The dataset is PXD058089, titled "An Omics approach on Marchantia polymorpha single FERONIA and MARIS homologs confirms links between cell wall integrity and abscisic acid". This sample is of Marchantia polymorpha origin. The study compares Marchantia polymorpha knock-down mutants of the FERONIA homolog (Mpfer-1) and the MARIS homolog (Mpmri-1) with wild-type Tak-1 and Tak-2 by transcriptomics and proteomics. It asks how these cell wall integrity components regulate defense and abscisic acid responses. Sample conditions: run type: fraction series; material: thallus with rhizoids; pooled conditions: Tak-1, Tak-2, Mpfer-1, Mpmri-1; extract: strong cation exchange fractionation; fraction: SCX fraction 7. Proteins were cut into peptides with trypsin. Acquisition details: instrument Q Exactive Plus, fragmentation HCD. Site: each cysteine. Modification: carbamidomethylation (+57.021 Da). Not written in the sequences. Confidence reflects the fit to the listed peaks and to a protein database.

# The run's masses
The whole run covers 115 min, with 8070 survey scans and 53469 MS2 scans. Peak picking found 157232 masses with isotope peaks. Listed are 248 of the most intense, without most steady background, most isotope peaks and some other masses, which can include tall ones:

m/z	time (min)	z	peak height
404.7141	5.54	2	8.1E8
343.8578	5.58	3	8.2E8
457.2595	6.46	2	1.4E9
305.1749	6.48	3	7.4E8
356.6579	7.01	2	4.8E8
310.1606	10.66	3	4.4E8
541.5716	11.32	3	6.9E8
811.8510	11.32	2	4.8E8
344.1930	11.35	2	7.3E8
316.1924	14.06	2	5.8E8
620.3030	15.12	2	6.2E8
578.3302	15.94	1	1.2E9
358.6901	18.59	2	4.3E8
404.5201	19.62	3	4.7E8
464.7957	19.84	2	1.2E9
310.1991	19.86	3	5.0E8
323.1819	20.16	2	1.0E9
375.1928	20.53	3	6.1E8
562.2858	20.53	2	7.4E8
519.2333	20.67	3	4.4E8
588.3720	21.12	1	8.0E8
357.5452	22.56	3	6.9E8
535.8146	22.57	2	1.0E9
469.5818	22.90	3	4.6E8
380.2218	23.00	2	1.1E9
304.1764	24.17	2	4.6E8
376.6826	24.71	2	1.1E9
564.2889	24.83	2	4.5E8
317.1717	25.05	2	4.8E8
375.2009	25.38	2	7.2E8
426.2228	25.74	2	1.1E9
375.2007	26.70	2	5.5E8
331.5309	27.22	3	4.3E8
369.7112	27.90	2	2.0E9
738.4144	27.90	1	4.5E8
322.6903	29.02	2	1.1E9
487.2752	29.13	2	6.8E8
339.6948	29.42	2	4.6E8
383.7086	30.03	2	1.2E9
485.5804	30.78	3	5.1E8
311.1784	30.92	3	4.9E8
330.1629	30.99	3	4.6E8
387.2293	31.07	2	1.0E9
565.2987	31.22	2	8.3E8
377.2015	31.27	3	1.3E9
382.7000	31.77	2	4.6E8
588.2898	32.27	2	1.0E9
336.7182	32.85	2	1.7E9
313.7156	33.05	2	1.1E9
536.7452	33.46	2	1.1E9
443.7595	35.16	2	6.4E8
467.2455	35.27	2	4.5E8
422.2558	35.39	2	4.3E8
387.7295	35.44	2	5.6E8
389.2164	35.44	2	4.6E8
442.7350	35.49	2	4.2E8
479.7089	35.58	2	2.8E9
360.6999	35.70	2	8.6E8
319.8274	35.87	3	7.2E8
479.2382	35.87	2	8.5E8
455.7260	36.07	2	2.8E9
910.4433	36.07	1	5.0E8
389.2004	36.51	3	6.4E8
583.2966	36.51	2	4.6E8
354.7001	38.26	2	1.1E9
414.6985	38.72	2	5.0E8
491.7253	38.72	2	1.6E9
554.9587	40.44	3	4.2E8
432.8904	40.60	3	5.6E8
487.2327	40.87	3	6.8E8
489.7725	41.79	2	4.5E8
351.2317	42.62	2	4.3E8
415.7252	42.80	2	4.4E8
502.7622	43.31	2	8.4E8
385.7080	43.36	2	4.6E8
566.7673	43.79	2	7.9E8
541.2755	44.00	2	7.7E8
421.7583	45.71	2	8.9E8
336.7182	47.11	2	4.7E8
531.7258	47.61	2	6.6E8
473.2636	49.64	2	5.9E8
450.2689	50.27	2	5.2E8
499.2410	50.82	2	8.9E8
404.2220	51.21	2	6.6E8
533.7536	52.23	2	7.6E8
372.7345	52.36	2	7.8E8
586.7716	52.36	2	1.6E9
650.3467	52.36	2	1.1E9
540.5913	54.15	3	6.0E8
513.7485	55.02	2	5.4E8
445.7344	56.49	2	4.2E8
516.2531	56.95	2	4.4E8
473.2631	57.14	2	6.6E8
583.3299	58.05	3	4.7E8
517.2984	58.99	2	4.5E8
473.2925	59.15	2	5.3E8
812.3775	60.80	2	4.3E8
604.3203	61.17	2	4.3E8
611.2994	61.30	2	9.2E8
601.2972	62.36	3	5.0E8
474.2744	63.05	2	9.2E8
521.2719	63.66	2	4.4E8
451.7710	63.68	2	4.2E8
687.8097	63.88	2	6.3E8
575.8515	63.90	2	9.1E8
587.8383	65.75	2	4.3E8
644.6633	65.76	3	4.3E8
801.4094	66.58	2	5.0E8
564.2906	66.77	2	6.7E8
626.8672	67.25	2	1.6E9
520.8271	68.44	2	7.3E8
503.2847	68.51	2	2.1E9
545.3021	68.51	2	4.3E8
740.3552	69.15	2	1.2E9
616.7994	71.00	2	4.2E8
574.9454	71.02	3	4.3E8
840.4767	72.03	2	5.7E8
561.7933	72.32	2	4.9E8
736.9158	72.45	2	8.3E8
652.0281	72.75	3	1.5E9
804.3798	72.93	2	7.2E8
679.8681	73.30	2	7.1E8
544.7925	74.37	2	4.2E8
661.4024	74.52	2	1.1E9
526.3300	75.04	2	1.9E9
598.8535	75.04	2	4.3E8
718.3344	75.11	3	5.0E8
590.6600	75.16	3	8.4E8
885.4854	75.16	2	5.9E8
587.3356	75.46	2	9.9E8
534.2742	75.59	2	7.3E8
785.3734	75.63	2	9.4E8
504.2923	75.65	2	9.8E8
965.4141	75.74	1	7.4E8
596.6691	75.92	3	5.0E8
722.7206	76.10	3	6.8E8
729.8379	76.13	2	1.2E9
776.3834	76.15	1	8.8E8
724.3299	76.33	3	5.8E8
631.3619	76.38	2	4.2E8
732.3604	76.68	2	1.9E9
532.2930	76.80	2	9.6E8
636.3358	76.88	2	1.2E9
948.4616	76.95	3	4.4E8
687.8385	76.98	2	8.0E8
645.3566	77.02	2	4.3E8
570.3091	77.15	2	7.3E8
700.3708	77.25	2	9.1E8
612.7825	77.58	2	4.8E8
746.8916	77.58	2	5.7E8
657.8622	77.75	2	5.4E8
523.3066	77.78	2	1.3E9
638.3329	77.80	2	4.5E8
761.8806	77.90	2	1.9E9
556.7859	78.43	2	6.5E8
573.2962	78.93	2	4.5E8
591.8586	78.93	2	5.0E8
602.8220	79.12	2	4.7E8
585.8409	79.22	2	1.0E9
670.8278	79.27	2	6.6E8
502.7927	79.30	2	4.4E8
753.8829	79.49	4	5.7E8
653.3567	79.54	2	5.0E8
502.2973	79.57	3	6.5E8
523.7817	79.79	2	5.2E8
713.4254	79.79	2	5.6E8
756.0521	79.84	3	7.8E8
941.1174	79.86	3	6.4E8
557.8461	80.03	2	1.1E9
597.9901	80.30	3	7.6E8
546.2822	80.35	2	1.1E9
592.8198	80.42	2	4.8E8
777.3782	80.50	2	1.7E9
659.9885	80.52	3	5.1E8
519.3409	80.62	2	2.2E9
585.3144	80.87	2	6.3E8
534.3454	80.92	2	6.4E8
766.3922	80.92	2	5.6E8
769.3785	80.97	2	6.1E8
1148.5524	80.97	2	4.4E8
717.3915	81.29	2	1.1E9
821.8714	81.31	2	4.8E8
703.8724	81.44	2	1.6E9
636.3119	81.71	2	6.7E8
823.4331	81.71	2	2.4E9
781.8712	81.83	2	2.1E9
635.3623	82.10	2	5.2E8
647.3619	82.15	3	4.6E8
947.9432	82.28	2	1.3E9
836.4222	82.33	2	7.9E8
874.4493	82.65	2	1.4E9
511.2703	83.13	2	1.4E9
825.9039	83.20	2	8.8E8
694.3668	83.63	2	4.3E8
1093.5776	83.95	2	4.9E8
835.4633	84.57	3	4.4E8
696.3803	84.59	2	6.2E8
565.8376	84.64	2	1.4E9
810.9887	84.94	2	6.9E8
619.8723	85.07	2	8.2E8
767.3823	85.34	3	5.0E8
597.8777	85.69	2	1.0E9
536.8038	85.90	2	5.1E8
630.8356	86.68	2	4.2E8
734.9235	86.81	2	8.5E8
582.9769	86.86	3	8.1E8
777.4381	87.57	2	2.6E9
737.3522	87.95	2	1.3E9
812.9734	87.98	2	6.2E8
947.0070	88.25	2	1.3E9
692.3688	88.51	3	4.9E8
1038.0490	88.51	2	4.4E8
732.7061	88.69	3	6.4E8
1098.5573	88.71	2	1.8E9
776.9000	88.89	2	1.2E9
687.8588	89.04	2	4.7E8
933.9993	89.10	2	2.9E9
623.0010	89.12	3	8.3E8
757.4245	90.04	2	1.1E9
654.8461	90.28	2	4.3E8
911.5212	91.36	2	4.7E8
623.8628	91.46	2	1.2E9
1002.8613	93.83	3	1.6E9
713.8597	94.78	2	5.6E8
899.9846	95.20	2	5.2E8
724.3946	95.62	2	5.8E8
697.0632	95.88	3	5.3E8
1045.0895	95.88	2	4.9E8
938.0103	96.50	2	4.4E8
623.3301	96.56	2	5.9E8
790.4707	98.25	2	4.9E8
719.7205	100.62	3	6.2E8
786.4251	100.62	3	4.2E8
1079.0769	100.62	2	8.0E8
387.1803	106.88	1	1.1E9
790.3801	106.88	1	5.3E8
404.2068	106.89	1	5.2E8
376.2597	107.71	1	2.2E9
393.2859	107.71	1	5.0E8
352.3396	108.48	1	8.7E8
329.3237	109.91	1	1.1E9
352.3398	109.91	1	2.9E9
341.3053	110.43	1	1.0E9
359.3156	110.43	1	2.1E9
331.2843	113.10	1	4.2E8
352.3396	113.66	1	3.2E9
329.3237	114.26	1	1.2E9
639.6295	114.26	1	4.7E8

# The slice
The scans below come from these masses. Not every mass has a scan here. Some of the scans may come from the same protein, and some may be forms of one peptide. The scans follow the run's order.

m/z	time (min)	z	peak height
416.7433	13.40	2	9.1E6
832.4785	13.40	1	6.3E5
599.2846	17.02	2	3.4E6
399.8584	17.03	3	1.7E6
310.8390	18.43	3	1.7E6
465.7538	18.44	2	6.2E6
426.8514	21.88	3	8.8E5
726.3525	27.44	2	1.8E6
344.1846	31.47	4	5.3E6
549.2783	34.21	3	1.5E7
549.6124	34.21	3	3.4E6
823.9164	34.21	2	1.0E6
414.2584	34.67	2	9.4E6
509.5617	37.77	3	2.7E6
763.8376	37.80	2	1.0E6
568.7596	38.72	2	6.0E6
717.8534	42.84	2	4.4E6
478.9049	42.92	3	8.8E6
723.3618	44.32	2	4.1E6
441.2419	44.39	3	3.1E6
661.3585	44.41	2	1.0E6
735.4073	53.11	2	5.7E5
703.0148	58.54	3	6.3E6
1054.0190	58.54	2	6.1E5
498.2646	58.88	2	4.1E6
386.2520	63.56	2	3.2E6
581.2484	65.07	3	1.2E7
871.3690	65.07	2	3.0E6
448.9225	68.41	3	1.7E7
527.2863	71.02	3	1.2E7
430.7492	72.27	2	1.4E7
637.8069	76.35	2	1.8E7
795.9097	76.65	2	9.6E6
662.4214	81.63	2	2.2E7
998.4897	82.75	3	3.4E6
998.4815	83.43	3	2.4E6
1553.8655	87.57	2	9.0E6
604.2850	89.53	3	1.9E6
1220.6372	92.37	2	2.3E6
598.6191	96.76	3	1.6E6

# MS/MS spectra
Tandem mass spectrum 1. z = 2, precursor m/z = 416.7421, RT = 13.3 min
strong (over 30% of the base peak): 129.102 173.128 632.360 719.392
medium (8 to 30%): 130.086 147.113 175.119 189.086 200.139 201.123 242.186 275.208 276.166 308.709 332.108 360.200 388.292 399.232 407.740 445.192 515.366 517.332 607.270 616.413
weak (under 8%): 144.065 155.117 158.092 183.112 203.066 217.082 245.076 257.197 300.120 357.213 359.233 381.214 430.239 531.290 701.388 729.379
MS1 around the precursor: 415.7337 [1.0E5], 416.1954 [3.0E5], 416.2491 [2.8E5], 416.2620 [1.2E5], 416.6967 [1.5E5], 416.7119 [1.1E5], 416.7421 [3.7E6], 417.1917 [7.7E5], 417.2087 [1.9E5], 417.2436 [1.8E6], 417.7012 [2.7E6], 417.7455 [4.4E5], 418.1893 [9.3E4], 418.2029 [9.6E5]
Peptide call: LSDELKK
Estimated confidence: high, 99%
Protein: H15 domain-containing protein (AXG93_1855s1010, A0A176VLP1)
Annotated peaks: y1-H2O = 129.102; y1-NH3 = 130.086; y1 = 147.113; a2 = 173.128; b2-H2O = 183.112; b2 = 201.123; internal SD = 203.066; internal DE-CO = 217.082; internal LK = 242.186; internal DE = 245.076; y2-H2O = 257.197; y2 = 275.208; internal SDE = 332.108; y6^2 = 360.200; y3 = 388.292; precursor-H2O^2 = 407.740; b4 = 445.192; y4 = 517.332; y5 = 632.360; y6-H2O = 701.388; y6 = 719.392

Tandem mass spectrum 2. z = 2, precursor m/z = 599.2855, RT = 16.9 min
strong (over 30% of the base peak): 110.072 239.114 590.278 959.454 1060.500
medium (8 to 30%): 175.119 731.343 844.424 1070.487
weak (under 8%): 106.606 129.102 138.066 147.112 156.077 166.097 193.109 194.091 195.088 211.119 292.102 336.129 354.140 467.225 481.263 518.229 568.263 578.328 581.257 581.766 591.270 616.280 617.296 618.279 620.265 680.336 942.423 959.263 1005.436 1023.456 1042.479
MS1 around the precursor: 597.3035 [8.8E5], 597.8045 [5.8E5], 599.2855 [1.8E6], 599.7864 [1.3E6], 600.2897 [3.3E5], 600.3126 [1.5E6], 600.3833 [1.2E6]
Peptide call: HTDLNVNNDR
Estimated confidence: high, 99%
Protein: RRM domain-containing protein (Mp_7g10030, A0AAF6BXY9)
Annotated peaks: Imm-H = 110.072; y1 = 175.119; a2 = 211.119; b2 = 239.114; b3-H2O = 336.129; b3 = 354.140; b4 = 467.225; y4 = 518.229; precursor-H2O^2 = 590.278; y5 = 617.296; b6 = 680.336; y6 = 731.343; y7 = 844.424; y8-NH3 = 942.423; y8 = 959.454; b9-H2O = 1005.436; b9 = 1023.456; y9 = 1060.500

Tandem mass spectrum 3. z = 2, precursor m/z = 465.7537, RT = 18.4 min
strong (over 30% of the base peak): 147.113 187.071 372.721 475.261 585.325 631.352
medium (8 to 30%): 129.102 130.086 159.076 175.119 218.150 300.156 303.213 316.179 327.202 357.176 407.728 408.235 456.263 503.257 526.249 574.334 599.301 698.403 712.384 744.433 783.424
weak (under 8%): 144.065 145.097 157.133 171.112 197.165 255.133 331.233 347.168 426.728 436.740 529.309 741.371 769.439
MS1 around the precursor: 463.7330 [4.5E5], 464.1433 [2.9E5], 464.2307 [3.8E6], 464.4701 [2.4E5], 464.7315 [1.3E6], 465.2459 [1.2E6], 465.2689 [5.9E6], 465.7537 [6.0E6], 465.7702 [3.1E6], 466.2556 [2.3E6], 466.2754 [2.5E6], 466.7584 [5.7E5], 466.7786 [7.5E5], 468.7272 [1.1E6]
Peptide call: DALGVGDRK
Estimated confidence: high, 99%
Protein: Carboxypeptidase (AXG93_1040s1480, A0A176VF02)
Annotated peaks: y1-H2O = 129.102; y1-NH3 = 130.086; y1 = 147.113; a2 = 159.076; internal LG = 171.112; b2 = 187.071; b3 = 300.156; y2 = 303.213; y6^2 = 316.179; internal LGVG = 327.202; b4 = 357.176; y7^2 = 372.721; y8^2 = 408.235; y4 = 475.261; y5 = 574.334; y6 = 631.352; y7 = 744.433

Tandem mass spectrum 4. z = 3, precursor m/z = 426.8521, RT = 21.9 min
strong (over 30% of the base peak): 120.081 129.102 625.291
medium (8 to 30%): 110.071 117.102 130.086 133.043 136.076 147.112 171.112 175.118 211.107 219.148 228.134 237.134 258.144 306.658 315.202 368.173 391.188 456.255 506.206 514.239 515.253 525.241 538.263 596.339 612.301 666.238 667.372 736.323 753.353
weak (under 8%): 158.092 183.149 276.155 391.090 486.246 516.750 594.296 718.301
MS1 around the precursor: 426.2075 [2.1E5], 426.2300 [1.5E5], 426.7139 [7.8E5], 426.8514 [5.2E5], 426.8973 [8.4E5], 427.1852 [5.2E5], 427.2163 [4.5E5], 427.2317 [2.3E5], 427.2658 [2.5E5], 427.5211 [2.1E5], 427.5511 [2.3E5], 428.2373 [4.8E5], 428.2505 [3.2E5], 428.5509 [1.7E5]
Peptide call: VHGYGVCDDEK
Estimated confidence: high, 99%
Protein: Tryptophan synthase beta chain-like PALP domain-containing protein (Mp_4g02950, A0AAF6B5P7)
Annotated peaks: Imm-H = 110.071; y1-H2O = 129.102; y1-NH3 = 130.086; Imm-C(cam) = 133.043; Imm-Y = 136.076; y1 = 147.112; b2 = 237.134; y2-H2O = 258.144; y2 = 276.155; internal CDD = 391.090; a5 = 486.246; y4 = 506.206; b5 = 514.239; y5 = 666.238

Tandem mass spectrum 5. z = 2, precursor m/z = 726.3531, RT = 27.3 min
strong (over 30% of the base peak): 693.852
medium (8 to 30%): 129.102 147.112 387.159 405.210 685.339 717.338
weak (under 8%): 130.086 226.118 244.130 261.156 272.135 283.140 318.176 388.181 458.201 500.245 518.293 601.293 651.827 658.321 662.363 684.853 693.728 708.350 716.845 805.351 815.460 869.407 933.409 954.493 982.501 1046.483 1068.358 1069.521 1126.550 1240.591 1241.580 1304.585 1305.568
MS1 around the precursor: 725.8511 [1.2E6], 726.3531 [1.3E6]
Peptide call: RDDLTGM[Oxidation]QLSGNK via the M+1 peak
Estimated confidence: high, 99%
Protein: Tryptophan synthase beta chain-like PALP domain-containing protein (Mp_4g02950, A0AAF6B5P7)
Annotated peaks: y1-H2O = 129.102; y1-NH3 = 130.086; y1 = 147.112; y2-NH3 = 244.130; y2 = 261.156; b2 = 272.135; y3 = 318.176; b3 = 387.159; y4-NH3 = 388.181; y4 = 405.210; b8-H2O^2 = 458.201; b4 = 500.245; y5 = 518.293; b5 = 601.293; b6 = 658.321; precursor-CH4SO^2 = 693.852; precursor-H2O^2 = 716.845; precursor-NH3^2 = 717.338; b7 = 805.351; b8-CH4SO = 869.407; b8 = 933.409; b9 = 1046.483; b10-CH4SO = 1069.521; b11-CH4SO = 1126.550; b12-CH4SO = 1240.591; b12 = 1304.585

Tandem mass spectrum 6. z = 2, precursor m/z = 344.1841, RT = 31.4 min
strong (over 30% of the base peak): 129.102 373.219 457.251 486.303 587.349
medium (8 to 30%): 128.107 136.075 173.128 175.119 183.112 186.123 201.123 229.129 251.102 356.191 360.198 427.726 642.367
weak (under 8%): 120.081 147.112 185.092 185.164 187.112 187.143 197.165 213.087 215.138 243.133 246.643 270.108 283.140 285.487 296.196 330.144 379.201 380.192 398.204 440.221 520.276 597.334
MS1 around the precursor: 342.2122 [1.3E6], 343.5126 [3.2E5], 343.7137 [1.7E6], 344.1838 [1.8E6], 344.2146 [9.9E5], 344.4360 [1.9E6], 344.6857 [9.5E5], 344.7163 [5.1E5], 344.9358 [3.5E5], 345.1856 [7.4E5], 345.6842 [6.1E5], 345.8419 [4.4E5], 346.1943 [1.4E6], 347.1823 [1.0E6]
Peptide call: unidentified

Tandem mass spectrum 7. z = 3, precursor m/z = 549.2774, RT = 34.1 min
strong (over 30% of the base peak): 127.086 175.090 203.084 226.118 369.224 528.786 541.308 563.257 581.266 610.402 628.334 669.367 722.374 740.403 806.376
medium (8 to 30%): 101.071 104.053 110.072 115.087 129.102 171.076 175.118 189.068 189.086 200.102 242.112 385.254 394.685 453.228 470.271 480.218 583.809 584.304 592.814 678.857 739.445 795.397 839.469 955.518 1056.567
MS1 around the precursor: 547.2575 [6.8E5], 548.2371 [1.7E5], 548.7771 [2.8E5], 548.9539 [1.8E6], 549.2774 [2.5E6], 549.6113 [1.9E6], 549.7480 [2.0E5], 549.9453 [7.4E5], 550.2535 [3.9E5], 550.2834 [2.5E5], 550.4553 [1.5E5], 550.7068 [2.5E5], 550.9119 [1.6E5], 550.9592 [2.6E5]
Peptide call: AMSTAQTSEEPKPLR
Estimated confidence: high, 99%
Protein: Enoyl reductase (ER) domain-containing protein (AXG93_4542s1560, A0A176W2E0)
Annotated peaks: Imm-Q = 101.071; Imm-M = 104.053; internal ST-H2O = 171.076; a2 = 175.090; y1 = 175.118; internal ST = 189.086; internal AQ = 200.102; b2 = 203.084; y3 = 385.254; y9^2 = 528.786; y10-H2O^2 = 583.809; y10-NH3^2 = 584.304; y10^2 = 592.814; y5 = 610.402; y11^2 = 628.334; y12^2 = 678.857; y13^2 = 722.374; y6 = 739.445; y8 = 955.518; y9 = 1056.567
Another precursor seems to contribute: HEAAATPQVAQATPPR [z=3] - y3 = 369.224; y4 = 470.271; b5 = 480.218; y5 = 541.308; b6 = 581.266; y6 = 669.367; y7 = 740.403; b8 = 806.376; y8 = 839.469

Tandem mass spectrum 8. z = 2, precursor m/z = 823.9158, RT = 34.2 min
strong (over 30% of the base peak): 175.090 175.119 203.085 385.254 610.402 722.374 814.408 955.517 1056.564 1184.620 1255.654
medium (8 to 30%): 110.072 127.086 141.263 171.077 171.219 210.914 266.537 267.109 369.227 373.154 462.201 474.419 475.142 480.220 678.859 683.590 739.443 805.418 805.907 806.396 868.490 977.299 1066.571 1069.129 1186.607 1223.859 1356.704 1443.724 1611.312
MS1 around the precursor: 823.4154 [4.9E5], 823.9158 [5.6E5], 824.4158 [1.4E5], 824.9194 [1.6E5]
Peptide call: AMSTAQTSEEPKPLR via the M+1 peak
Estimated confidence: high, 99%
Protein: Enoyl reductase (ER) domain-containing protein (AXG93_4542s1560, A0A176W2E0)
Annotated peaks: a2 = 175.090; y1 = 175.119; b2 = 203.085; b4-H2O = 373.154; y3 = 385.254; b5 = 462.201; y5 = 610.402; y12^2 = 678.859; y13^2 = 722.374; y6 = 739.443; precursor-H2O^2 = 814.408; y7 = 868.490; y8 = 955.517; y9 = 1056.564; y10 = 1184.620; y11 = 1255.654; y12 = 1356.704; y13 = 1443.724

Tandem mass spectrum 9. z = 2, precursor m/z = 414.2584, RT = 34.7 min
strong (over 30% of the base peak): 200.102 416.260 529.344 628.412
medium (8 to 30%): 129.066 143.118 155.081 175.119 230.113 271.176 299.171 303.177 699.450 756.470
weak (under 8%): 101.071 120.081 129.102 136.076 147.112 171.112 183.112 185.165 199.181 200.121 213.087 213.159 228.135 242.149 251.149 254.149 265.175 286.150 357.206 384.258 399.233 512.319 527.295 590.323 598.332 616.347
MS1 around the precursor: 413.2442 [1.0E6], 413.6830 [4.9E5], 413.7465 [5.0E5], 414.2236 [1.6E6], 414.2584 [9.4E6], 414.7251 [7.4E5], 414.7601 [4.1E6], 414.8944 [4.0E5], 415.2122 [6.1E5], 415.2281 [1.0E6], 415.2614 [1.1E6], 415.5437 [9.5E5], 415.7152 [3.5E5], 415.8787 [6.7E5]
Peptide call: AGAVILQR
Estimated confidence: high, 99%
Protein: Ribokinase (AXG93_2442s1030, A0A176VCF2)
Annotated peaks: a2 = 101.071; b2 = 129.066; internal AV-CO = 143.118; internal AV = 171.112; y1 = 175.119; internal VI-CO = 185.165; b3 = 200.102; internal VI = 213.159; internal GAV = 228.135; internal LQ = 242.149; y4^2 = 265.175; a4 = 271.176; y2-NH3 = 286.150; b4 = 299.171; y2 = 303.177; y3-NH3 = 399.233; y3 = 416.260; y4-NH3 = 512.319; y4 = 529.344; y5 = 628.412; y6 = 699.450; y7 = 756.470

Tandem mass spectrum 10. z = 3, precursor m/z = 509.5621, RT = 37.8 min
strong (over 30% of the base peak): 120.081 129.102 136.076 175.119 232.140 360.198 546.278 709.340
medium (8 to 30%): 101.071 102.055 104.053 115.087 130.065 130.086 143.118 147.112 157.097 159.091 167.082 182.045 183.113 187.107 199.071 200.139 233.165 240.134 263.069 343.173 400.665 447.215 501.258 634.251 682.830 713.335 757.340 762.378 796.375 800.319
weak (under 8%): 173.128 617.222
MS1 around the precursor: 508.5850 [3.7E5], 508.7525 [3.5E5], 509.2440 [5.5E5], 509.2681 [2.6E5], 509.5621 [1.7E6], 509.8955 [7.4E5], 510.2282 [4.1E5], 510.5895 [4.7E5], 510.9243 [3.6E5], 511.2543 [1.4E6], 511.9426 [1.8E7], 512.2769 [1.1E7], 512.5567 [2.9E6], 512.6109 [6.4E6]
Peptide call: DM[Oxidation]KENPSYWQGR
Estimated confidence: high, 99%
Protein: Tryptophan synthase beta chain-like PALP domain-containing protein (Mp_4g02950, A0AAF6B5P7)
Annotated peaks: Imm-Q = 101.071; Imm-E = 102.055; Imm-M = 104.053; Imm-Y = 136.076; Imm-W = 159.091; y1 = 175.119; b2-CH4SO = 199.071; y2 = 232.140; b2 = 263.069; y3-NH3 = 343.173; y3 = 360.198; b7-H2O^2 = 400.665; y7^2 = 447.215; y4 = 546.278; b5-NH3 = 617.222; b5 = 634.251; y5 = 709.340; y6 = 796.375; b7-H2O = 800.319

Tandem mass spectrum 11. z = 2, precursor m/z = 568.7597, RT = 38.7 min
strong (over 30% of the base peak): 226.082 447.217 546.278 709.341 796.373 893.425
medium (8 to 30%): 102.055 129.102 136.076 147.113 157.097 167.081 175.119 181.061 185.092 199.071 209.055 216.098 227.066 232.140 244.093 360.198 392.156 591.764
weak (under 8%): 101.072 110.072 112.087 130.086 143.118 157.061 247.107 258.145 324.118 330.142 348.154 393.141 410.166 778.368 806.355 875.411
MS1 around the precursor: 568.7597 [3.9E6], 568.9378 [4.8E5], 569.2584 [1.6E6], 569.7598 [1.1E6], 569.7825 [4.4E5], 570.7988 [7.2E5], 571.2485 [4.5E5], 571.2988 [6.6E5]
Relative to scan 10, this peptide measures about 390.16 Da lighter. Shared peaks include that scan's y1, y2, y3, y4, y5, y6 and y7^2. Moved by the same mass: scan 10's b5 to 244.093 (b2 here).
Peptide call: ENPSYWQGR
Estimated confidence: high, 99%
Protein: Tryptophan synthase beta chain-like PALP domain-containing protein (Mp_4g02950, A0AAF6B5P7)
Annotated peaks: Imm-Q = 101.072; a1 = 102.055; Imm-R-NH3 = 112.087; Imm-Y = 136.076; internal PS-CO = 157.097; internal PS-H2O = 167.081; y1 = 175.119; internal PS = 185.092; a2 = 216.098; b2-H2O = 226.082; b2-NH3 = 227.066; y2 = 232.140; b2 = 244.093; b3-NH3 = 324.118; internal PSY-H2O = 330.142; internal PSY = 348.154; y3 = 360.198; b4-H2O = 410.166; y7^2 = 447.217; y4 = 546.278; y5 = 709.341; y6-H2O = 778.368; y6 = 796.373; y7-H2O = 875.411; y7 = 893.425

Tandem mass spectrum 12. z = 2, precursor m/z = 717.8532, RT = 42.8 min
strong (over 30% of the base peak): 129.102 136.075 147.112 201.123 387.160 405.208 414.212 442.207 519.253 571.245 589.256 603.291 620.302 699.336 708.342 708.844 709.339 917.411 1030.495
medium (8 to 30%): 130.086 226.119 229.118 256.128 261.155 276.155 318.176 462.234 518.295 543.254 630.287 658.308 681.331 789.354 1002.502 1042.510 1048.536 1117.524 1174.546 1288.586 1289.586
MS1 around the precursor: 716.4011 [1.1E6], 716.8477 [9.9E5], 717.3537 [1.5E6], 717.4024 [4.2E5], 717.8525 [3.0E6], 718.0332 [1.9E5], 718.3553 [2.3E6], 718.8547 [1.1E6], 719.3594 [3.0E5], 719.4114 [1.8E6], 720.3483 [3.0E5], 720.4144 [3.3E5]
Peptide call: RDDLTGMQLSGNK
Estimated confidence: high, 99%
Protein: Tryptophan synthase beta chain-like PALP domain-containing protein (Mp_4g02950, A0AAF6B5P7)
Annotated peaks: y1-H2O = 129.102; y1-NH3 = 130.086; y1 = 147.112; y2 = 261.155; y3 = 318.176; b3 = 387.160; y4 = 405.208; y5 = 518.295; b6 = 658.308; precursor-H2O^2 = 708.844; precursor-NH3^2 = 709.339; b7 = 789.354; b8 = 917.411; a9 = 1002.502; b9 = 1030.495; y10 = 1048.536; b10 = 1117.524; b11 = 1174.546; b12 = 1288.586; b12 13C = 1289.586

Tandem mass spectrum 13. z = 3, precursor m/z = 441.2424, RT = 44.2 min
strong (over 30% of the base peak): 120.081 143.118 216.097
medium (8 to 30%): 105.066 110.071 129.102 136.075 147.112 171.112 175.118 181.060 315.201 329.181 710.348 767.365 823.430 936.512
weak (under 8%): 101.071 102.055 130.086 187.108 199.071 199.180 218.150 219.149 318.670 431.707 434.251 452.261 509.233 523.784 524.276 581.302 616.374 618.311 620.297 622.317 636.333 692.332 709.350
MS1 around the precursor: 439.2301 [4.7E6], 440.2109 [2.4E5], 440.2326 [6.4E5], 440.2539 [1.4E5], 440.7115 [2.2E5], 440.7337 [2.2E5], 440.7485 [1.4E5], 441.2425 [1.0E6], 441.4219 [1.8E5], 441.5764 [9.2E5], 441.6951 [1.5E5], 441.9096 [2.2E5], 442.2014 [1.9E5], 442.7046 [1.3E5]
Peptide call: AVSQLLEEHPAK
Estimated confidence: high, 99%
Protein: Ribokinase (AXG93_2442s1030, A0A176VCF2)
Annotated peaks: Imm-Q = 101.071; Imm-E = 102.055; Imm-H = 110.071; y1-H2O = 129.102; y1-NH3 = 130.086; a2 = 143.118; y1 = 147.112; b2 = 171.112; internal VS = 187.108; internal SQ = 216.097; y2 = 218.150; y3 = 315.201; internal SQL = 329.181; y4-H2O = 434.251; y4 = 452.261; internal LEEH = 509.233; y9-H2O^2 = 523.784; y9-NH3^2 = 524.276; y5 = 581.302; y6-H2O = 692.332; y6 = 710.348; y7 = 823.430; y8 = 936.512

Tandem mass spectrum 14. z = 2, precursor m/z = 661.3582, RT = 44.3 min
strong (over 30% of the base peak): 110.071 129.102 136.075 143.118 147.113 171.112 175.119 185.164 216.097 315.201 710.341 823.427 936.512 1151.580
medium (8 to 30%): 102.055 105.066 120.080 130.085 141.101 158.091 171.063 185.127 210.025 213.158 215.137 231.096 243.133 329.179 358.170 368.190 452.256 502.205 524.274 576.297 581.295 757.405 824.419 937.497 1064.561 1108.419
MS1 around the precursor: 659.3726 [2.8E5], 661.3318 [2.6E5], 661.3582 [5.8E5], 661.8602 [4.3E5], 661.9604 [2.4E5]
Same neutral mass as scan 13, at another charge and at about the same time. Shared peaks include that scan's b2, y1, y3, y4, y5, y6, y7 and y8.
Peptide call: AVSQLLEEHPAK
Estimated confidence: high, 99%
Protein: Ribokinase (AXG93_2442s1030, A0A176VCF2)
Annotated peaks: Imm-E = 102.055; Imm-H = 110.071; y1-H2O = 129.102; y1-NH3 = 130.085; a2 = 143.118; y1 = 147.113; b2 = 171.112; internal LE-CO = 215.137; internal SQ = 216.097; internal LE = 243.133; y3 = 315.201; internal SQL = 329.179; b4-H2O = 368.190; y4 = 452.256; y9-NH3^2 = 524.274; y10^2 = 576.297; y5 = 581.295; y6 = 710.341; y7 = 823.427; y8 = 936.512; y9 = 1064.561; y10 = 1151.580

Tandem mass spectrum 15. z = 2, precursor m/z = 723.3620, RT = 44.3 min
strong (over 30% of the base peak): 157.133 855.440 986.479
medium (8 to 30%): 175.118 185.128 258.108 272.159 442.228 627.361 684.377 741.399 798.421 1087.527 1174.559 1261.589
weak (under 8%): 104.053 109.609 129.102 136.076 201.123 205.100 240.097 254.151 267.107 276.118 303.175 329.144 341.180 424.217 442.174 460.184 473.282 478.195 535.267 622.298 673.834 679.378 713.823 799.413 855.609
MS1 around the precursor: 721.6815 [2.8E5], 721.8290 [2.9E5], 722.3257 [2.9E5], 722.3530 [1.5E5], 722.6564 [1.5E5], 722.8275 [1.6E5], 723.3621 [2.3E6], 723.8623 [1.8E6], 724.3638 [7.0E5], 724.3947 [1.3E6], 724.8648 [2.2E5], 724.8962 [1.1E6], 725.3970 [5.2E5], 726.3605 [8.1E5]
Peptide call: AISSTMGGGGPGGIQR
Estimated confidence: high, 99%
Protein: Conserved oligomeric Golgi complex subunit 5 (AXG93_2145s1930, A0A176VZR9)
Annotated peaks: Imm-M = 104.053; a2 = 157.133; y1 = 175.118; b2 = 185.128; internal IS = 201.123; b3-H2O = 254.151; internal SST-H2O = 258.108; b3 = 272.159; internal SST = 276.118; y2 = 303.175; b4-H2O = 341.180; b5-H2O = 442.228; y4 = 473.282; y12-H2O^2 = 535.267; y14-H2O^2 = 622.298; y6 = 627.361; y7 = 684.377; y8 = 741.399; y9 = 798.421; y10 = 855.440; y11 = 986.479; y12 = 1087.527; y13 = 1174.559; y14 = 1261.589

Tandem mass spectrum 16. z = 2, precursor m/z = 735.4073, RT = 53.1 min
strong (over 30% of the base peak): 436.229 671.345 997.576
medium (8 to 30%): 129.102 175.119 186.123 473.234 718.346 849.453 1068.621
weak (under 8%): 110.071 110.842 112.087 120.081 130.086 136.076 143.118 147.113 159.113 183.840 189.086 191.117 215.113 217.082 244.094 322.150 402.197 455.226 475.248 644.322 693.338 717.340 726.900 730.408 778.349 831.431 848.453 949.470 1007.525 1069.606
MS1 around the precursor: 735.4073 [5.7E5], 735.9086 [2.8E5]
Peptide call: DTGKAPAVVANLSAR
Estimated confidence: fairly high, 90%
Protein: Uncharacterized protein (AXG93_4009s1180, A0A176W2B1)
Annotated peaks: Imm-R-NH3 = 112.087; y1 = 175.119; a2 = 189.086; b2 = 217.082; b4 = 402.197; b5-H2O = 455.226; b5 = 473.234; y10 = 997.576; y11 = 1068.621

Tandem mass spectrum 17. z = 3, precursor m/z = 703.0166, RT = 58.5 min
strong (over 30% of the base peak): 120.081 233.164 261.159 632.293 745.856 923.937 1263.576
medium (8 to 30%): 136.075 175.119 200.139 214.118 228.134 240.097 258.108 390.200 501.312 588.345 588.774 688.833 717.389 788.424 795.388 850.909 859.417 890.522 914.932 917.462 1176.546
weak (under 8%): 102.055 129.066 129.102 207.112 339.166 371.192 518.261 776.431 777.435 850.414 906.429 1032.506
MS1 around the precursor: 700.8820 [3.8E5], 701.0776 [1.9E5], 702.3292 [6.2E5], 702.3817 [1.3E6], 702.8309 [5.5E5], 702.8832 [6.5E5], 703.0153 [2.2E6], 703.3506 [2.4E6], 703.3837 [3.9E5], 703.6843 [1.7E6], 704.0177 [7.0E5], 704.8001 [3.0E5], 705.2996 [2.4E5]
Peptide call: FIEQVNISGSDEAESPTKR
Estimated confidence: high, 99%
Protein: Ribokinase (AXG93_2442s1030, A0A176VCF2)
Annotated peaks: Imm-E = 102.055; Imm-F = 120.081; y1 = 175.119; internal QV-CO = 200.139; internal VN = 214.118; internal QV = 228.134; a2 = 233.164; internal EQ-H2O = 240.097; internal EQ = 258.108; b2 = 261.159; internal IEQ = 371.192; b3 = 390.200; y4 = 501.312; b4 = 518.261; y5 = 588.345; y11^2 = 588.774; y12^2 = 632.293; y13^2 = 688.833; y6 = 717.389; y14^2 = 745.856; y7 = 788.424; y15^2 = 795.388; y16-H2O^2 = 850.414; y16-NH3^2 = 850.909; y16^2 = 859.417; y17-H2O^2 = 914.932; y8 = 917.462; y17^2 = 923.937; y11 = 1176.546; y12 = 1263.576

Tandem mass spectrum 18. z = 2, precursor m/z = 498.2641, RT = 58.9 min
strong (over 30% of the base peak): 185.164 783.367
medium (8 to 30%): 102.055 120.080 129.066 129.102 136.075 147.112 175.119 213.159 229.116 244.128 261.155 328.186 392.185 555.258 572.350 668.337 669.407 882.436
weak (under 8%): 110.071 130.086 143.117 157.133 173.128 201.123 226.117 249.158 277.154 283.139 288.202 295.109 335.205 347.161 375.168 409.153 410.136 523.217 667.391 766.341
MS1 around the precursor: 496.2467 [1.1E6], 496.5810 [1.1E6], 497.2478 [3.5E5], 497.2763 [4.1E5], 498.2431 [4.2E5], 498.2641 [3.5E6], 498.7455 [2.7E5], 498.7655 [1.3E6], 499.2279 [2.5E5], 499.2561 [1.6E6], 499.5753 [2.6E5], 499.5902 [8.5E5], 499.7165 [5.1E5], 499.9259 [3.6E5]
Peptide call: LVDLYMNK
Estimated confidence: high, 99%
Protein: Enoyl reductase (ER) domain-containing protein (AXG93_4542s1560, A0A176W2E0)
Annotated peaks: y1-H2O = 129.102; y1-NH3 = 130.086; Imm-Y = 136.075; y1 = 147.112; a2 = 185.164; internal DL-CO = 201.123; b2 = 213.159; internal DL = 229.116; y2-NH3 = 244.128; internal LY-CO = 249.158; y2 = 261.155; internal LY = 277.154; internal YM = 295.109; b3 = 328.186; y3-NH3 = 375.168; y6^2 = 392.185; internal YMN = 409.153; internal DLYM = 523.217; y4 = 555.258; y5 = 668.337; y6-NH3 = 766.341; y6 = 783.367; y7 = 882.436

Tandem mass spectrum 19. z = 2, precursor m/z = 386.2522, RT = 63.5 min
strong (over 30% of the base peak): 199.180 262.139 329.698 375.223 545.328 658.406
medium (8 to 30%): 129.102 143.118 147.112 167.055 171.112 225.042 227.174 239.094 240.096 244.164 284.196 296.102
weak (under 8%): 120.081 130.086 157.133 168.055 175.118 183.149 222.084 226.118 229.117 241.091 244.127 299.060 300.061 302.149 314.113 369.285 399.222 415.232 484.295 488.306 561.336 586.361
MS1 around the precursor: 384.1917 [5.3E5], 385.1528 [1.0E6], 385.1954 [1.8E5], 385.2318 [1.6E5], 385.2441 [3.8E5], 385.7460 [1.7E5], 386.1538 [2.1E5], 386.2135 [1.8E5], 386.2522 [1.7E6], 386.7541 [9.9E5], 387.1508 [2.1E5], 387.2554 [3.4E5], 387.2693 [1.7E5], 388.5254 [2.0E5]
Peptide call: LLGIIDK
Estimated confidence: high, 99%
Protein: Uncharacterized protein (AXG93_4009s1180, A0A176W2B1)
Annotated peaks: y1-H2O = 129.102; y1-NH3 = 130.086; internal LG-CO = 143.118; y1 = 147.112; internal LG = 171.112; a2 = 199.180; b2 = 227.174; internal ID = 229.117; y2-H2O = 244.127; y2 = 262.139; b3 = 284.196; y3 = 375.223; internal GIID = 399.222; y4 = 488.306; y5 = 545.328; y6 = 658.406

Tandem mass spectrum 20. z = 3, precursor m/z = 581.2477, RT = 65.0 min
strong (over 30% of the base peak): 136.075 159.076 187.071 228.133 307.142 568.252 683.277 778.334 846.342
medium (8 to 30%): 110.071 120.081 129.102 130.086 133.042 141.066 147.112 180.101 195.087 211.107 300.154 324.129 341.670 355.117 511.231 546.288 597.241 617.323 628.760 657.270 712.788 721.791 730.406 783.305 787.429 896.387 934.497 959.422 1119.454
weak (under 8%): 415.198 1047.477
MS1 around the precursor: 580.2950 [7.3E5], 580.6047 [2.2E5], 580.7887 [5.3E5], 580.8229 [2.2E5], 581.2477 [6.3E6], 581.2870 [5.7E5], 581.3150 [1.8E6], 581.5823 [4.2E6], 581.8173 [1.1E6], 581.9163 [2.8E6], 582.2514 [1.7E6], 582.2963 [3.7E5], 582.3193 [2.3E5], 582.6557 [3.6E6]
Peptide call: DALEGHCIYDGGFCK
Estimated confidence: high, 99%
Protein: RRM domain-containing protein (Mp_7g10030, A0AAF6BXY9)
Annotated peaks: Imm-H = 110.071; Imm-F = 120.081; y1-H2O = 129.102; y1-NH3 = 130.086; Imm-C(cam) = 133.042; Imm-Y = 136.075; y1 = 147.112; a2 = 159.076; b2 = 187.071; internal GH = 195.087; b3 = 300.154; y2 = 307.142; internal EGH = 324.129; internal GHC = 355.117; y4 = 511.231; y5 = 568.252; y10^2 = 628.760; y11^2 = 657.270; y6 = 683.277; y12-H2O^2 = 712.788; y12^2 = 721.791; y13^2 = 778.334; b7 = 783.305; y7 = 846.342; b8 = 896.387; y8 = 959.422; y9 = 1119.454
Another precursor seems to contribute: LNFGLAAEQAK [z=2] - b2 = 228.133; y5 = 546.288; y6 = 617.323; y7 = 730.406; y8 = 787.429; y9 = 934.497

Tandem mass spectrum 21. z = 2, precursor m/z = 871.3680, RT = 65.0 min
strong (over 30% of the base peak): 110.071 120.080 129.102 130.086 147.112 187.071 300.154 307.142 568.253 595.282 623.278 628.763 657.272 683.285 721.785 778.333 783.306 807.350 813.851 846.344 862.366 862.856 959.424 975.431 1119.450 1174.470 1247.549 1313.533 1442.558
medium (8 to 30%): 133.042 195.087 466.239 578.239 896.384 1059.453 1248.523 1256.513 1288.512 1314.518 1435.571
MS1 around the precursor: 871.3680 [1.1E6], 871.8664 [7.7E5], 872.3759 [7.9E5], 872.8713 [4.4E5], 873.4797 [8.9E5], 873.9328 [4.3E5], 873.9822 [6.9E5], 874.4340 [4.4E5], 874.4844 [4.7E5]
The same neutral mass as scan 20, in a different charge state and at about the same time. Recurring here: that scan's y6, y7, y8, y9, y10^2, y11^2, y12^2 and y13^2.
Peptide call: DALEGHCIYDGGFCK
Estimated confidence: high, 99%
Protein: RRM domain-containing protein (Mp_7g10030, A0AAF6BXY9)
Annotated peaks: Imm-H = 110.071; Imm-F = 120.080; y1-H2O = 129.102; y1-NH3 = 130.086; Imm-C(cam) = 133.042; y1 = 147.112; b2 = 187.071; internal GH = 195.087; b3 = 300.154; y2 = 307.142; y5 = 568.253; a6 = 595.282; b6 = 623.278; y10^2 = 628.763; y11^2 = 657.272; y6 = 683.285; y12^2 = 721.785; y13^2 = 778.333; b7 = 783.306; y14^2 = 813.851; y7 = 846.344; precursor-H2O^2 = 862.366; precursor-NH3^2 = 862.856; b8 = 896.384; y8 = 959.424; b9 = 1059.453; y9 = 1119.450; b10 = 1174.470; y10 = 1256.513; b12 = 1288.512; y11 = 1313.533; b13 = 1435.571; y12 = 1442.558

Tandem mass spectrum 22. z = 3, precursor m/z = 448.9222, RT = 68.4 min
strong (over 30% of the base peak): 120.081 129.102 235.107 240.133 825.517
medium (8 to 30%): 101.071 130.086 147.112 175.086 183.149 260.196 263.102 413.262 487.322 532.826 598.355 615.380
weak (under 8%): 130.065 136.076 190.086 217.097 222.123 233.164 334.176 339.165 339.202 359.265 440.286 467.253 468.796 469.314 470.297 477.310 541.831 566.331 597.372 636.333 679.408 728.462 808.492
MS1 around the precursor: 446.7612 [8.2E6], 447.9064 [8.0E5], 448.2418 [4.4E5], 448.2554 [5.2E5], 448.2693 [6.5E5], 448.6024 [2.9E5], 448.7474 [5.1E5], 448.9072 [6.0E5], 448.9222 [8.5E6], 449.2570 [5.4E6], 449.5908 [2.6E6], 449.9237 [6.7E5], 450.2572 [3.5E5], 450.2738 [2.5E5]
Peptide call: DFEKPIQQVLK
Estimated confidence: high, 99%
Protein: Enoyl reductase (ER) domain-containing protein (AXG93_4542s1560, A0A176W2E0)
Annotated peaks: Imm-Q = 101.071; Imm-F = 120.081; y1-H2O = 129.102; y1-NH3 = 130.086; y1 = 147.112; a2 = 235.107; y2 = 260.196; b2 = 263.102; internal PIQ = 339.202; y3 = 359.265; y7^2 = 413.262; y8-NH3^2 = 468.796; y4-H2O = 469.314; y4-NH3 = 470.297; y8^2 = 477.310; y4 = 487.322; y9-H2O^2 = 532.826; y9^2 = 541.831; internal PIQQV = 566.331; y5-NH3 = 598.355; y5 = 615.380; internal PIQQVL = 679.408; y6 = 728.462; y7-NH3 = 808.492; y7 = 825.517

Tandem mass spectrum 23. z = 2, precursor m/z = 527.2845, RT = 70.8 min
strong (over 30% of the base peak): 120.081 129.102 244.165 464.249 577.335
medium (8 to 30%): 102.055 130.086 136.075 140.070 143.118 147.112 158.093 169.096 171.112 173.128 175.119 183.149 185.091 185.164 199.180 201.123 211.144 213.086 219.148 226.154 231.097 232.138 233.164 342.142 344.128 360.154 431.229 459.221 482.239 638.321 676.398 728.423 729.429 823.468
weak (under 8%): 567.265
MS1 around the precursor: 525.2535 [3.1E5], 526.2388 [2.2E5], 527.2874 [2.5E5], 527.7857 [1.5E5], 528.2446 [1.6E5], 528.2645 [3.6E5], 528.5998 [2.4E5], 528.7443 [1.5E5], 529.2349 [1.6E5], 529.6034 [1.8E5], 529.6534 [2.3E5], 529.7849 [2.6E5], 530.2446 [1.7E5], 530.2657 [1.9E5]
Peptide call: ETFVLGYPK
Estimated confidence: high, 99%
Protein: Conserved oligomeric Golgi complex subunit 5 (AXG93_2145s1930, A0A176VZR9)
Annotated peaks: a1 = 102.055; Imm-F = 120.081; y1-H2O = 129.102; y1-NH3 = 130.086; Imm-Y = 136.075; internal LG-CO = 143.118; y1 = 147.112; internal LG = 171.112; b2-H2O = 213.086; y2-H2O = 226.154; b2 = 231.097; y2 = 244.165; b3-H2O = 360.154; internal LGYP = 431.229; b4-H2O = 459.221; y4 = 464.249; y5 = 577.335; y6 = 676.398; y7 = 823.468

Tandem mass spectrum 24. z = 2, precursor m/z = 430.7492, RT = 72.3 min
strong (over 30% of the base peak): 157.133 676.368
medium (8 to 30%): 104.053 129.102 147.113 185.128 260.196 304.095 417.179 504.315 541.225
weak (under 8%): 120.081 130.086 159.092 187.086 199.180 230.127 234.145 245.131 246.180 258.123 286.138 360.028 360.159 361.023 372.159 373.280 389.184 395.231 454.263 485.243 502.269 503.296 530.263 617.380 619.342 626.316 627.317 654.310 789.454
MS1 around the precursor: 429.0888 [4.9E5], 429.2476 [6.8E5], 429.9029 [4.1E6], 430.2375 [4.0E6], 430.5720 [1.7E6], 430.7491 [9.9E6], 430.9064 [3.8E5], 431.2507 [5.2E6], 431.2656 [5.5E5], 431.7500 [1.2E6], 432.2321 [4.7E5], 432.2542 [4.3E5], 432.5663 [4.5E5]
Peptide call: ALGDMLLK
Estimated confidence: high, 99%
Protein: Tryptophan synthase beta chain-like PALP domain-containing protein (Mp_4g02950, A0AAF6B5P7)
Annotated peaks: Imm-M = 104.053; y1-H2O = 129.102; y1-NH3 = 130.086; y1 = 147.113; a2 = 157.133; b2 = 185.128; internal ML = 245.131; y2 = 260.196; internal LGD = 286.138; internal GDM = 304.095; internal DML = 360.159; y3 = 373.280; y7^2 = 395.231; internal LGDM = 417.179; y4 = 504.315; y5 = 619.342; y6 = 676.368; y7 = 789.454

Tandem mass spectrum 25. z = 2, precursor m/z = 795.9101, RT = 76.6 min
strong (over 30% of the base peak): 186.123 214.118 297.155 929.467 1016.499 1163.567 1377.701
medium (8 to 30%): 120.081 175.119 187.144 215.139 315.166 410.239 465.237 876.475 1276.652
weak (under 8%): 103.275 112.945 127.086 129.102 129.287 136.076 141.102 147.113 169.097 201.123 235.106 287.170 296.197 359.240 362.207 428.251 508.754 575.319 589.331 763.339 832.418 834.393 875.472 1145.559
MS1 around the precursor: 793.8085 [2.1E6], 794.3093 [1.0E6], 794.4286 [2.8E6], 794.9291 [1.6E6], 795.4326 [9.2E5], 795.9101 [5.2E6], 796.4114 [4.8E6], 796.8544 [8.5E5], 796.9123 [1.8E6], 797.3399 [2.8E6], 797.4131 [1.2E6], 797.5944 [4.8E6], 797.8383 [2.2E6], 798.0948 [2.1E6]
Peptide call: NVTIFSPNETELAR
Estimated confidence: high, 99%
Protein: Ribokinase (AXG93_2442s1030, A0A176VCF2)
Annotated peaks: Imm-F = 120.081; y1 = 175.119; a2 = 186.123; internal TI-CO = 187.144; internal VT = 201.123; b2 = 214.118; internal TI = 215.139; internal FS = 235.106; a3 = 287.170; b3-H2O = 297.155; b3 = 315.166; y3 = 359.240; internal TIF = 362.207; b4-H2O = 410.239; b4 = 428.251; y8^2 = 465.237; y9^2 = 508.754; b5 = 575.319; y5 = 589.331; y7 = 832.418; y8 = 929.467; y9 = 1016.499; y10-H2O = 1145.559; y10 = 1163.567; y11 = 1276.652; y12 = 1377.701

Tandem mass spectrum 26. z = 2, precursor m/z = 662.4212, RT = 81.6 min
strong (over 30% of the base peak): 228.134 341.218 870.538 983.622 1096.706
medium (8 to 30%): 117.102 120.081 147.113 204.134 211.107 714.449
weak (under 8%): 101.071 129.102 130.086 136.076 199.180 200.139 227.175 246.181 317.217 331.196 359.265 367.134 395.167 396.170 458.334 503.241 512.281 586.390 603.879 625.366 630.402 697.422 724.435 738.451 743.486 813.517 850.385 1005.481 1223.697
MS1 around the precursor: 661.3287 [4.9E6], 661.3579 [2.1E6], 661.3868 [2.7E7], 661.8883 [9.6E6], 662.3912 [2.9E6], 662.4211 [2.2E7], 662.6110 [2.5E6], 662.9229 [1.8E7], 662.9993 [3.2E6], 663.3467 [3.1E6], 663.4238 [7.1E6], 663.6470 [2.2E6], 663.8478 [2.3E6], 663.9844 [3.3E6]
Peptide call: VQLLGVQQVLVK
Estimated confidence: high, 99%
Protein: Ribokinase (AXG93_2442s1030, A0A176VCF2)
Annotated peaks: Imm-Q = 101.071; y1-H2O = 129.102; y1-NH3 = 130.086; y1 = 147.113; internal LL-CO = 199.180; a2 = 200.139; b2-NH3 = 211.107; internal LL = 227.175; b2 = 228.134; y2 = 246.181; b3 = 341.218; y3 = 359.265; y4 = 458.334; y5 = 586.390; y6-NH3 = 697.422; y6 = 714.449; b7 = 738.451; y7 = 813.517; y8 = 870.538; y9 = 983.622; y10 = 1096.706

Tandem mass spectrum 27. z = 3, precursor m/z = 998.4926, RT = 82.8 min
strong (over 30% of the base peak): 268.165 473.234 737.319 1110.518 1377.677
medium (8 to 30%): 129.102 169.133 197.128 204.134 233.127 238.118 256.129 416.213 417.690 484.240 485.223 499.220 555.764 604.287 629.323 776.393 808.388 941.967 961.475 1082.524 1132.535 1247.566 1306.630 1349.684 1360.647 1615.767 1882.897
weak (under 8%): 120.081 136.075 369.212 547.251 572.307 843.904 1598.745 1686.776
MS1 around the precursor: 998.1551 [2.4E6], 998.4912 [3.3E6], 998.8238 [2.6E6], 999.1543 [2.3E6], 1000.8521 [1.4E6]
Peptide call: SRDYTNPYLPVAPSAIDGNGQFGVGPDGK via the M+1 peak
Estimated confidence: fairly high, 90%
Protein: RRM domain-containing protein (Mp_7g10030, A0AAF6BXY9)
Annotated peaks: Imm-F = 120.081; y1-H2O = 129.102; Imm-Y = 136.075; internal PV-CO = 169.133; internal PV = 197.128; y2 = 204.134; internal APS-H2O = 238.118; internal APS = 256.129; internal PVA = 268.165; internal PSAI = 369.212; y4 = 416.213; b7^2 = 417.690; y5 = 473.234; internal PSAID = 484.240; b8^2 = 499.220; b9-NH3^2 = 547.251; b9^2 = 555.764; y6 = 572.307; b10^2 = 604.287; y7 = 629.323; b6 = 737.319; y8 = 776.393; y17^2 = 808.388; y18^2 = 843.904; y20^2 = 941.967; y10 = 961.475; a9 = 1082.524; b9 = 1110.518; y12 = 1132.535; y13 = 1247.566; b11 = 1306.630; a12 = 1349.684; y14 = 1360.647; b12 = 1377.677; y17-NH3 = 1598.745; y17 = 1615.767

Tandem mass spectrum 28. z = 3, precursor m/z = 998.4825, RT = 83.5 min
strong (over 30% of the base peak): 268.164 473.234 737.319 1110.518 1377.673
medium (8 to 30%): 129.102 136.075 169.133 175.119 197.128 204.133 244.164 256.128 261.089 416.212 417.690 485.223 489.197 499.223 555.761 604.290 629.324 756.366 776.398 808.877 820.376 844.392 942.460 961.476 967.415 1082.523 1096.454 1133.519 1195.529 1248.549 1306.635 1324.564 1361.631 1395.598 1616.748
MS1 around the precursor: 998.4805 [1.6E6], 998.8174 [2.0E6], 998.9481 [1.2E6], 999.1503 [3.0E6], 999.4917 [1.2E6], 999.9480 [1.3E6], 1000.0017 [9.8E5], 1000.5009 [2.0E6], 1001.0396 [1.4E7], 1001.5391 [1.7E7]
Peptide call: SRDYTNPYLPVAPSAIDGN[Deamidated]GQFGVGPDGK
Estimated confidence: fairly high, 95%
Protein: RRM domain-containing protein (Mp_7g10030, A0AAF6BXY9)
Annotated peaks: y1-H2O = 129.102; Imm-Y = 136.075; internal PV-CO = 169.133; internal PV = 197.128; y2 = 204.133; internal APS = 256.128; internal PVA = 268.164; y4 = 416.212; b7^2 = 417.690; y5 = 473.234; b8^2 = 499.223; b9^2 = 555.761; b10^2 = 604.290; y7 = 629.324; b6 = 737.319; y8 = 776.398; y17^2 = 808.877; y18^2 = 844.392; y20^2 = 942.460; y10 = 961.476; a9 = 1082.523; b9 = 1110.518; y12 = 1133.519; y13 = 1248.549; b11 = 1306.635; y14 = 1361.631; b12 = 1377.673; y17 = 1616.748

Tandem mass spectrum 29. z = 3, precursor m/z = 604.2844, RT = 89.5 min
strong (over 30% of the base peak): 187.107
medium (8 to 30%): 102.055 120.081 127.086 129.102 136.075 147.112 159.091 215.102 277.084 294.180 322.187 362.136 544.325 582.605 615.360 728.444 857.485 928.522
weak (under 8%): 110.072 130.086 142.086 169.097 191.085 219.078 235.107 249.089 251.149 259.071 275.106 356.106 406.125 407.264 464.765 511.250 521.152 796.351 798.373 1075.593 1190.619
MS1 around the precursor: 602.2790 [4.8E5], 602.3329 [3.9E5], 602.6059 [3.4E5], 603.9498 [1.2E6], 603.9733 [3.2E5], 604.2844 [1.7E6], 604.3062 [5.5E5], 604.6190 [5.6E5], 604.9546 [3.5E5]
Peptide call: DVM[Oxidation]EEDFAEIAHIFK via the M+1 peak
Estimated confidence: high, 99%
Protein: ACT domain-containing protein (Mp_5g09820, A0AAF6BGQ3)
Annotated peaks: Imm-E = 102.055; Imm-H = 110.072; Imm-F = 120.081; y1-H2O = 129.102; y1-NH3 = 130.086; y1 = 147.112; a2 = 187.107; b2 = 215.102; internal M[Oxidation]E-CO = 249.089; internal HI = 251.149; internal M[Oxidation]E = 277.084; y2 = 294.180; internal IAH = 322.187; b3 = 362.136; internal M[Oxidation]EE = 406.125; y3 = 407.264; y8^2 = 464.765; internal M[Oxidation]EED = 521.152; y4 = 544.325; y5 = 615.360; y6 = 728.444; y13^2 = 798.373; y7 = 857.485; y8 = 928.522; y9 = 1075.593; y10 = 1190.619

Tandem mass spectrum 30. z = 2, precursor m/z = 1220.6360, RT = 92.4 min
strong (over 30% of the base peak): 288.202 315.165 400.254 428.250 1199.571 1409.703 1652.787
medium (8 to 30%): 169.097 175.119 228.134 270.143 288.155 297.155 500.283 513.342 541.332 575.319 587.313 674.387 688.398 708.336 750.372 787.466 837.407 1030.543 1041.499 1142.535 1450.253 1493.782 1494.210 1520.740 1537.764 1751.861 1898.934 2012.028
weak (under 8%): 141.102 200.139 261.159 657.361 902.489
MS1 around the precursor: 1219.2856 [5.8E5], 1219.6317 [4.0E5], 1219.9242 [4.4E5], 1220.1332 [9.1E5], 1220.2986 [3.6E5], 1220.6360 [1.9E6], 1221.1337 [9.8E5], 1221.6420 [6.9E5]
Peptide call: ISNIIFVDQPIGTGFSYSPDIR via the M+1 peak
Estimated confidence: high, 99%
Protein: Carboxypeptidase (AXG93_1040s1480, A0A176VF02)
Annotated peaks: y1 = 175.119; internal NI-CO = 200.139; internal NI = 228.134; internal IF = 261.159; y2 = 288.202; b3-H2O = 297.155; b3 = 315.165; a4 = 400.254; b4 = 428.250; y4 = 500.283; a5 = 513.342; b5 = 541.332; y5 = 587.313; b6 = 688.398; y6 = 750.372; b7 = 787.466; y7 = 837.407; b8 = 902.489; b9 = 1030.543; y9 = 1041.499; y10 = 1142.535; y11 = 1199.571; y13 = 1409.703; y14-NH3 = 1520.740; y14 = 1537.764; y15 = 1652.787; y16 = 1751.861; y17 = 1898.934; y18 = 2012.028

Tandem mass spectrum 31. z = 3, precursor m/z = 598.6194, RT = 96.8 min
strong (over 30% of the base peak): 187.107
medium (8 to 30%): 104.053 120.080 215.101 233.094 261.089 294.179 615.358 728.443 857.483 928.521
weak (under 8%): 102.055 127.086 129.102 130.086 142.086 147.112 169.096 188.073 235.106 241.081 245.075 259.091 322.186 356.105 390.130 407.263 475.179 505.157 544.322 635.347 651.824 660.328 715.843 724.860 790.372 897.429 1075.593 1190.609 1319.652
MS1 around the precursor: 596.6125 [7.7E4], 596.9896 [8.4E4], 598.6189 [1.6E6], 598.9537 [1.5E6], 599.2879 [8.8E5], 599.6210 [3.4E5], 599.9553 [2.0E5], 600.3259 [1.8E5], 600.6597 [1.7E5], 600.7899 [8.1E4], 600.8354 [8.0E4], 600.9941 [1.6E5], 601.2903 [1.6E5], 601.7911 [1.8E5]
Peptide call: DVMEEDFAEIAHIFK
Estimated confidence: high, 99%
Protein: ACT domain-containing protein (Mp_5g09820, A0AAF6BGQ3)
Annotated peaks: Imm-E = 102.055; Imm-M = 104.053; Imm-F = 120.080; y1-H2O = 129.102; y1-NH3 = 130.086; y1 = 147.112; a2 = 187.107; b2 = 215.101; internal ME-CO = 233.094; internal EE-H2O = 241.081; internal ED = 245.075; internal EE = 259.091; internal ME = 261.089; y2 = 294.179; internal IAH = 322.186; internal MEE = 390.130; y3 = 407.263; b4 = 475.179; internal MEED = 505.157; y4 = 544.322; y5 = 615.358; y11-NH3^2 = 651.824; y11^2 = 660.328; y12-H2O^2 = 715.843; y12^2 = 724.860; y6 = 728.443; y13^2 = 790.372; y7 = 857.483; y8 = 928.521; y9 = 1075.593; y10 = 1190.609; y11 = 1319.652

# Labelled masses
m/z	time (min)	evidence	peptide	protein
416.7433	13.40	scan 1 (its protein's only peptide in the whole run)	LSDELKK	H15 domain-containing protein (A0A176VLP1) (rests on one peptide)
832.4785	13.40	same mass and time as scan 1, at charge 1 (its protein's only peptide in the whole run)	LSDELKK	H15 domain-containing protein (A0A176VLP1) (rests on one peptide)
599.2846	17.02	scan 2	HTDLNVNNDR	RRM domain-containing protein (A0AAF6BXY9)
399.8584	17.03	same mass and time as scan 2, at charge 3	HTDLNVNNDR	RRM domain-containing protein (A0AAF6BXY9)
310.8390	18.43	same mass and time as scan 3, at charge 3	DALGVGDRK	Carboxypeptidase (A0A176VF02)
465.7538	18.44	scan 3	DALGVGDRK	Carboxypeptidase (A0A176VF02)
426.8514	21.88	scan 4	VHGYGVCDDEK	Tryptophan synthase beta chain-like PALP domain-containing protein (A0AAF6B5P7)
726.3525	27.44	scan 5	RDDLTGM[Oxidation]QLSGNK via the M+1 peak	Tryptophan synthase beta chain-like PALP domain-containing protein (A0AAF6B5P7)
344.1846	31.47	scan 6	no label	-
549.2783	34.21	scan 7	AMSTAQTSEEPKPLR	Enoyl reductase (ER) domain-containing protein (A0A176W2E0)
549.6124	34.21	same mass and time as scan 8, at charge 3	AMSTAQTSEEPKPLR via the M+1 peak	Enoyl reductase (ER) domain-containing protein (A0A176W2E0)
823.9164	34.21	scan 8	AMSTAQTSEEPKPLR via the M+1 peak	Enoyl reductase (ER) domain-containing protein (A0A176W2E0)
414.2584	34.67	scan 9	AGAVILQR	Ribokinase (A0A176VCF2)
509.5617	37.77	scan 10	DM[Oxidation]KENPSYWQGR	Tryptophan synthase beta chain-like PALP domain-containing protein (A0AAF6B5P7)
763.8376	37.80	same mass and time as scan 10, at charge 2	DM[Oxidation]KENPSYWQGR	Tryptophan synthase beta chain-like PALP domain-containing protein (A0AAF6B5P7)
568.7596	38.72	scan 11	ENPSYWQGR	Tryptophan synthase beta chain-like PALP domain-containing protein (A0AAF6B5P7)
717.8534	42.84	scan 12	RDDLTGMQLSGNK	Tryptophan synthase beta chain-like PALP domain-containing protein (A0AAF6B5P7)
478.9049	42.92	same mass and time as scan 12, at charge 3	RDDLTGMQLSGNK	Tryptophan synthase beta chain-like PALP domain-containing protein (A0AAF6B5P7)
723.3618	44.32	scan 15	AISSTMGGGGPGGIQR	Conserved oligomeric Golgi complex subunit 5 (A0A176VZR9)
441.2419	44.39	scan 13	AVSQLLEEHPAK	Ribokinase (A0A176VCF2)
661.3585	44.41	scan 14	AVSQLLEEHPAK	Ribokinase (A0A176VCF2)
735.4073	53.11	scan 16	DTGKAPAVVANLSAR	Uncharacterized protein (A0A176W2B1)
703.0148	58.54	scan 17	FIEQVNISGSDEAESPTKR	Ribokinase (A0A176VCF2)
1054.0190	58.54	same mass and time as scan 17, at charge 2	FIEQVNISGSDEAESPTKR	Ribokinase (A0A176VCF2)
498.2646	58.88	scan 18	LVDLYMNK	Enoyl reductase (ER) domain-containing protein (A0A176W2E0)
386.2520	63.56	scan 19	LLGIIDK	Uncharacterized protein (A0A176W2B1)
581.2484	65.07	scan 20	DALEGHCIYDGGFCK	RRM domain-containing protein (A0AAF6BXY9)
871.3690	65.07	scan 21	DALEGHCIYDGGFCK	RRM domain-containing protein (A0AAF6BXY9)
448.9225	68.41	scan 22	DFEKPIQQVLK	Enoyl reductase (ER) domain-containing protein (A0A176W2E0)
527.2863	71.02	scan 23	ETFVLGYPK	Conserved oligomeric Golgi complex subunit 5 (A0A176VZR9)
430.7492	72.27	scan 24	ALGDMLLK	Tryptophan synthase beta chain-like PALP domain-containing protein (A0AAF6B5P7)
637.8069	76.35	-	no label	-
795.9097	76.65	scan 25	NVTIFSPNETELAR	Ribokinase (A0A176VCF2)
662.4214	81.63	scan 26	VQLLGVQQVLVK	Ribokinase (A0A176VCF2)
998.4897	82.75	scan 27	SRDYTNPYLPVAPSAIDGNGQFGVGPDGK via the M+1 peak	RRM domain-containing protein (A0AAF6BXY9)
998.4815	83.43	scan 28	SRDYTNPYLPVAPSAIDGN[Deamidated]GQFGVGPDGK	RRM domain-containing protein (A0AAF6BXY9)
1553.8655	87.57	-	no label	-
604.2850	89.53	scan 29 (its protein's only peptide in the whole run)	DVM[Oxidation]EEDFAEIAHIFK via the M+1 peak	ACT domain-containing protein (A0AAF6BGQ3) (rests on one peptide)
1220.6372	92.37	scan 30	ISNIIFVDQPIGTGFSYSPDIR via the M+1 peak	Carboxypeptidase (A0A176VF02)
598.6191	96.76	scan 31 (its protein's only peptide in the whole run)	DVMEEDFAEIAHIFK	ACT domain-containing protein (A0AAF6BGQ3) (rests on one peptide)

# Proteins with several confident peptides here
- Scans 2, 20, 21, 27 and 28: 3 peptides of RRM domain-containing protein (Mp_7g10030, A0AAF6BXY9). These scans cover residues 216-244, 308-322 and 330-339 of its 544 residues.
- Scans 3 and 30: 2 peptides of Carboxypeptidase (AXG93_1040s1480, A0A176VF02). These scans cover residues 171-192 and 368-376 of its 560 residues.
- Scans 4, 5, 10, 11, 12 and 24: 5 peptides of Tryptophan synthase beta chain-like PALP domain-containing protein (Mp_4g02950, A0AAF6B5P7). These scans cover residues 171-183, 273-280, 356-366 and 436-447 of its 481 residues.
- Scans 7, 8, 18 and 22: 3 peptides of Enoyl reductase (ER) domain-containing protein (AXG93_4542s1560, A0A176W2E0). These scans cover residues 248-258, 336-343 and 659-673 of its 705 residues.
- Scans 9, 13, 14, 17, 25 and 26: 5 peptides of Ribokinase (AXG93_2442s1030, A0A176VCF2). These scans cover residues 145-152, 191-204, 223-234, 313-324 and 333-351 of its 384 residues.
- Scans 15 and 23: 2 peptides of Conserved oligomeric Golgi complex subunit 5 (AXG93_2145s1930, A0A176VZR9). These scans cover residues 312-327 and 420-428 of its 958 residues.
- Scans 16 and 19: 2 peptides of Uncharacterized protein (AXG93_4009s1180, A0A176W2B1). These scans cover residues 200-214 and 291-297 of its 316 residues.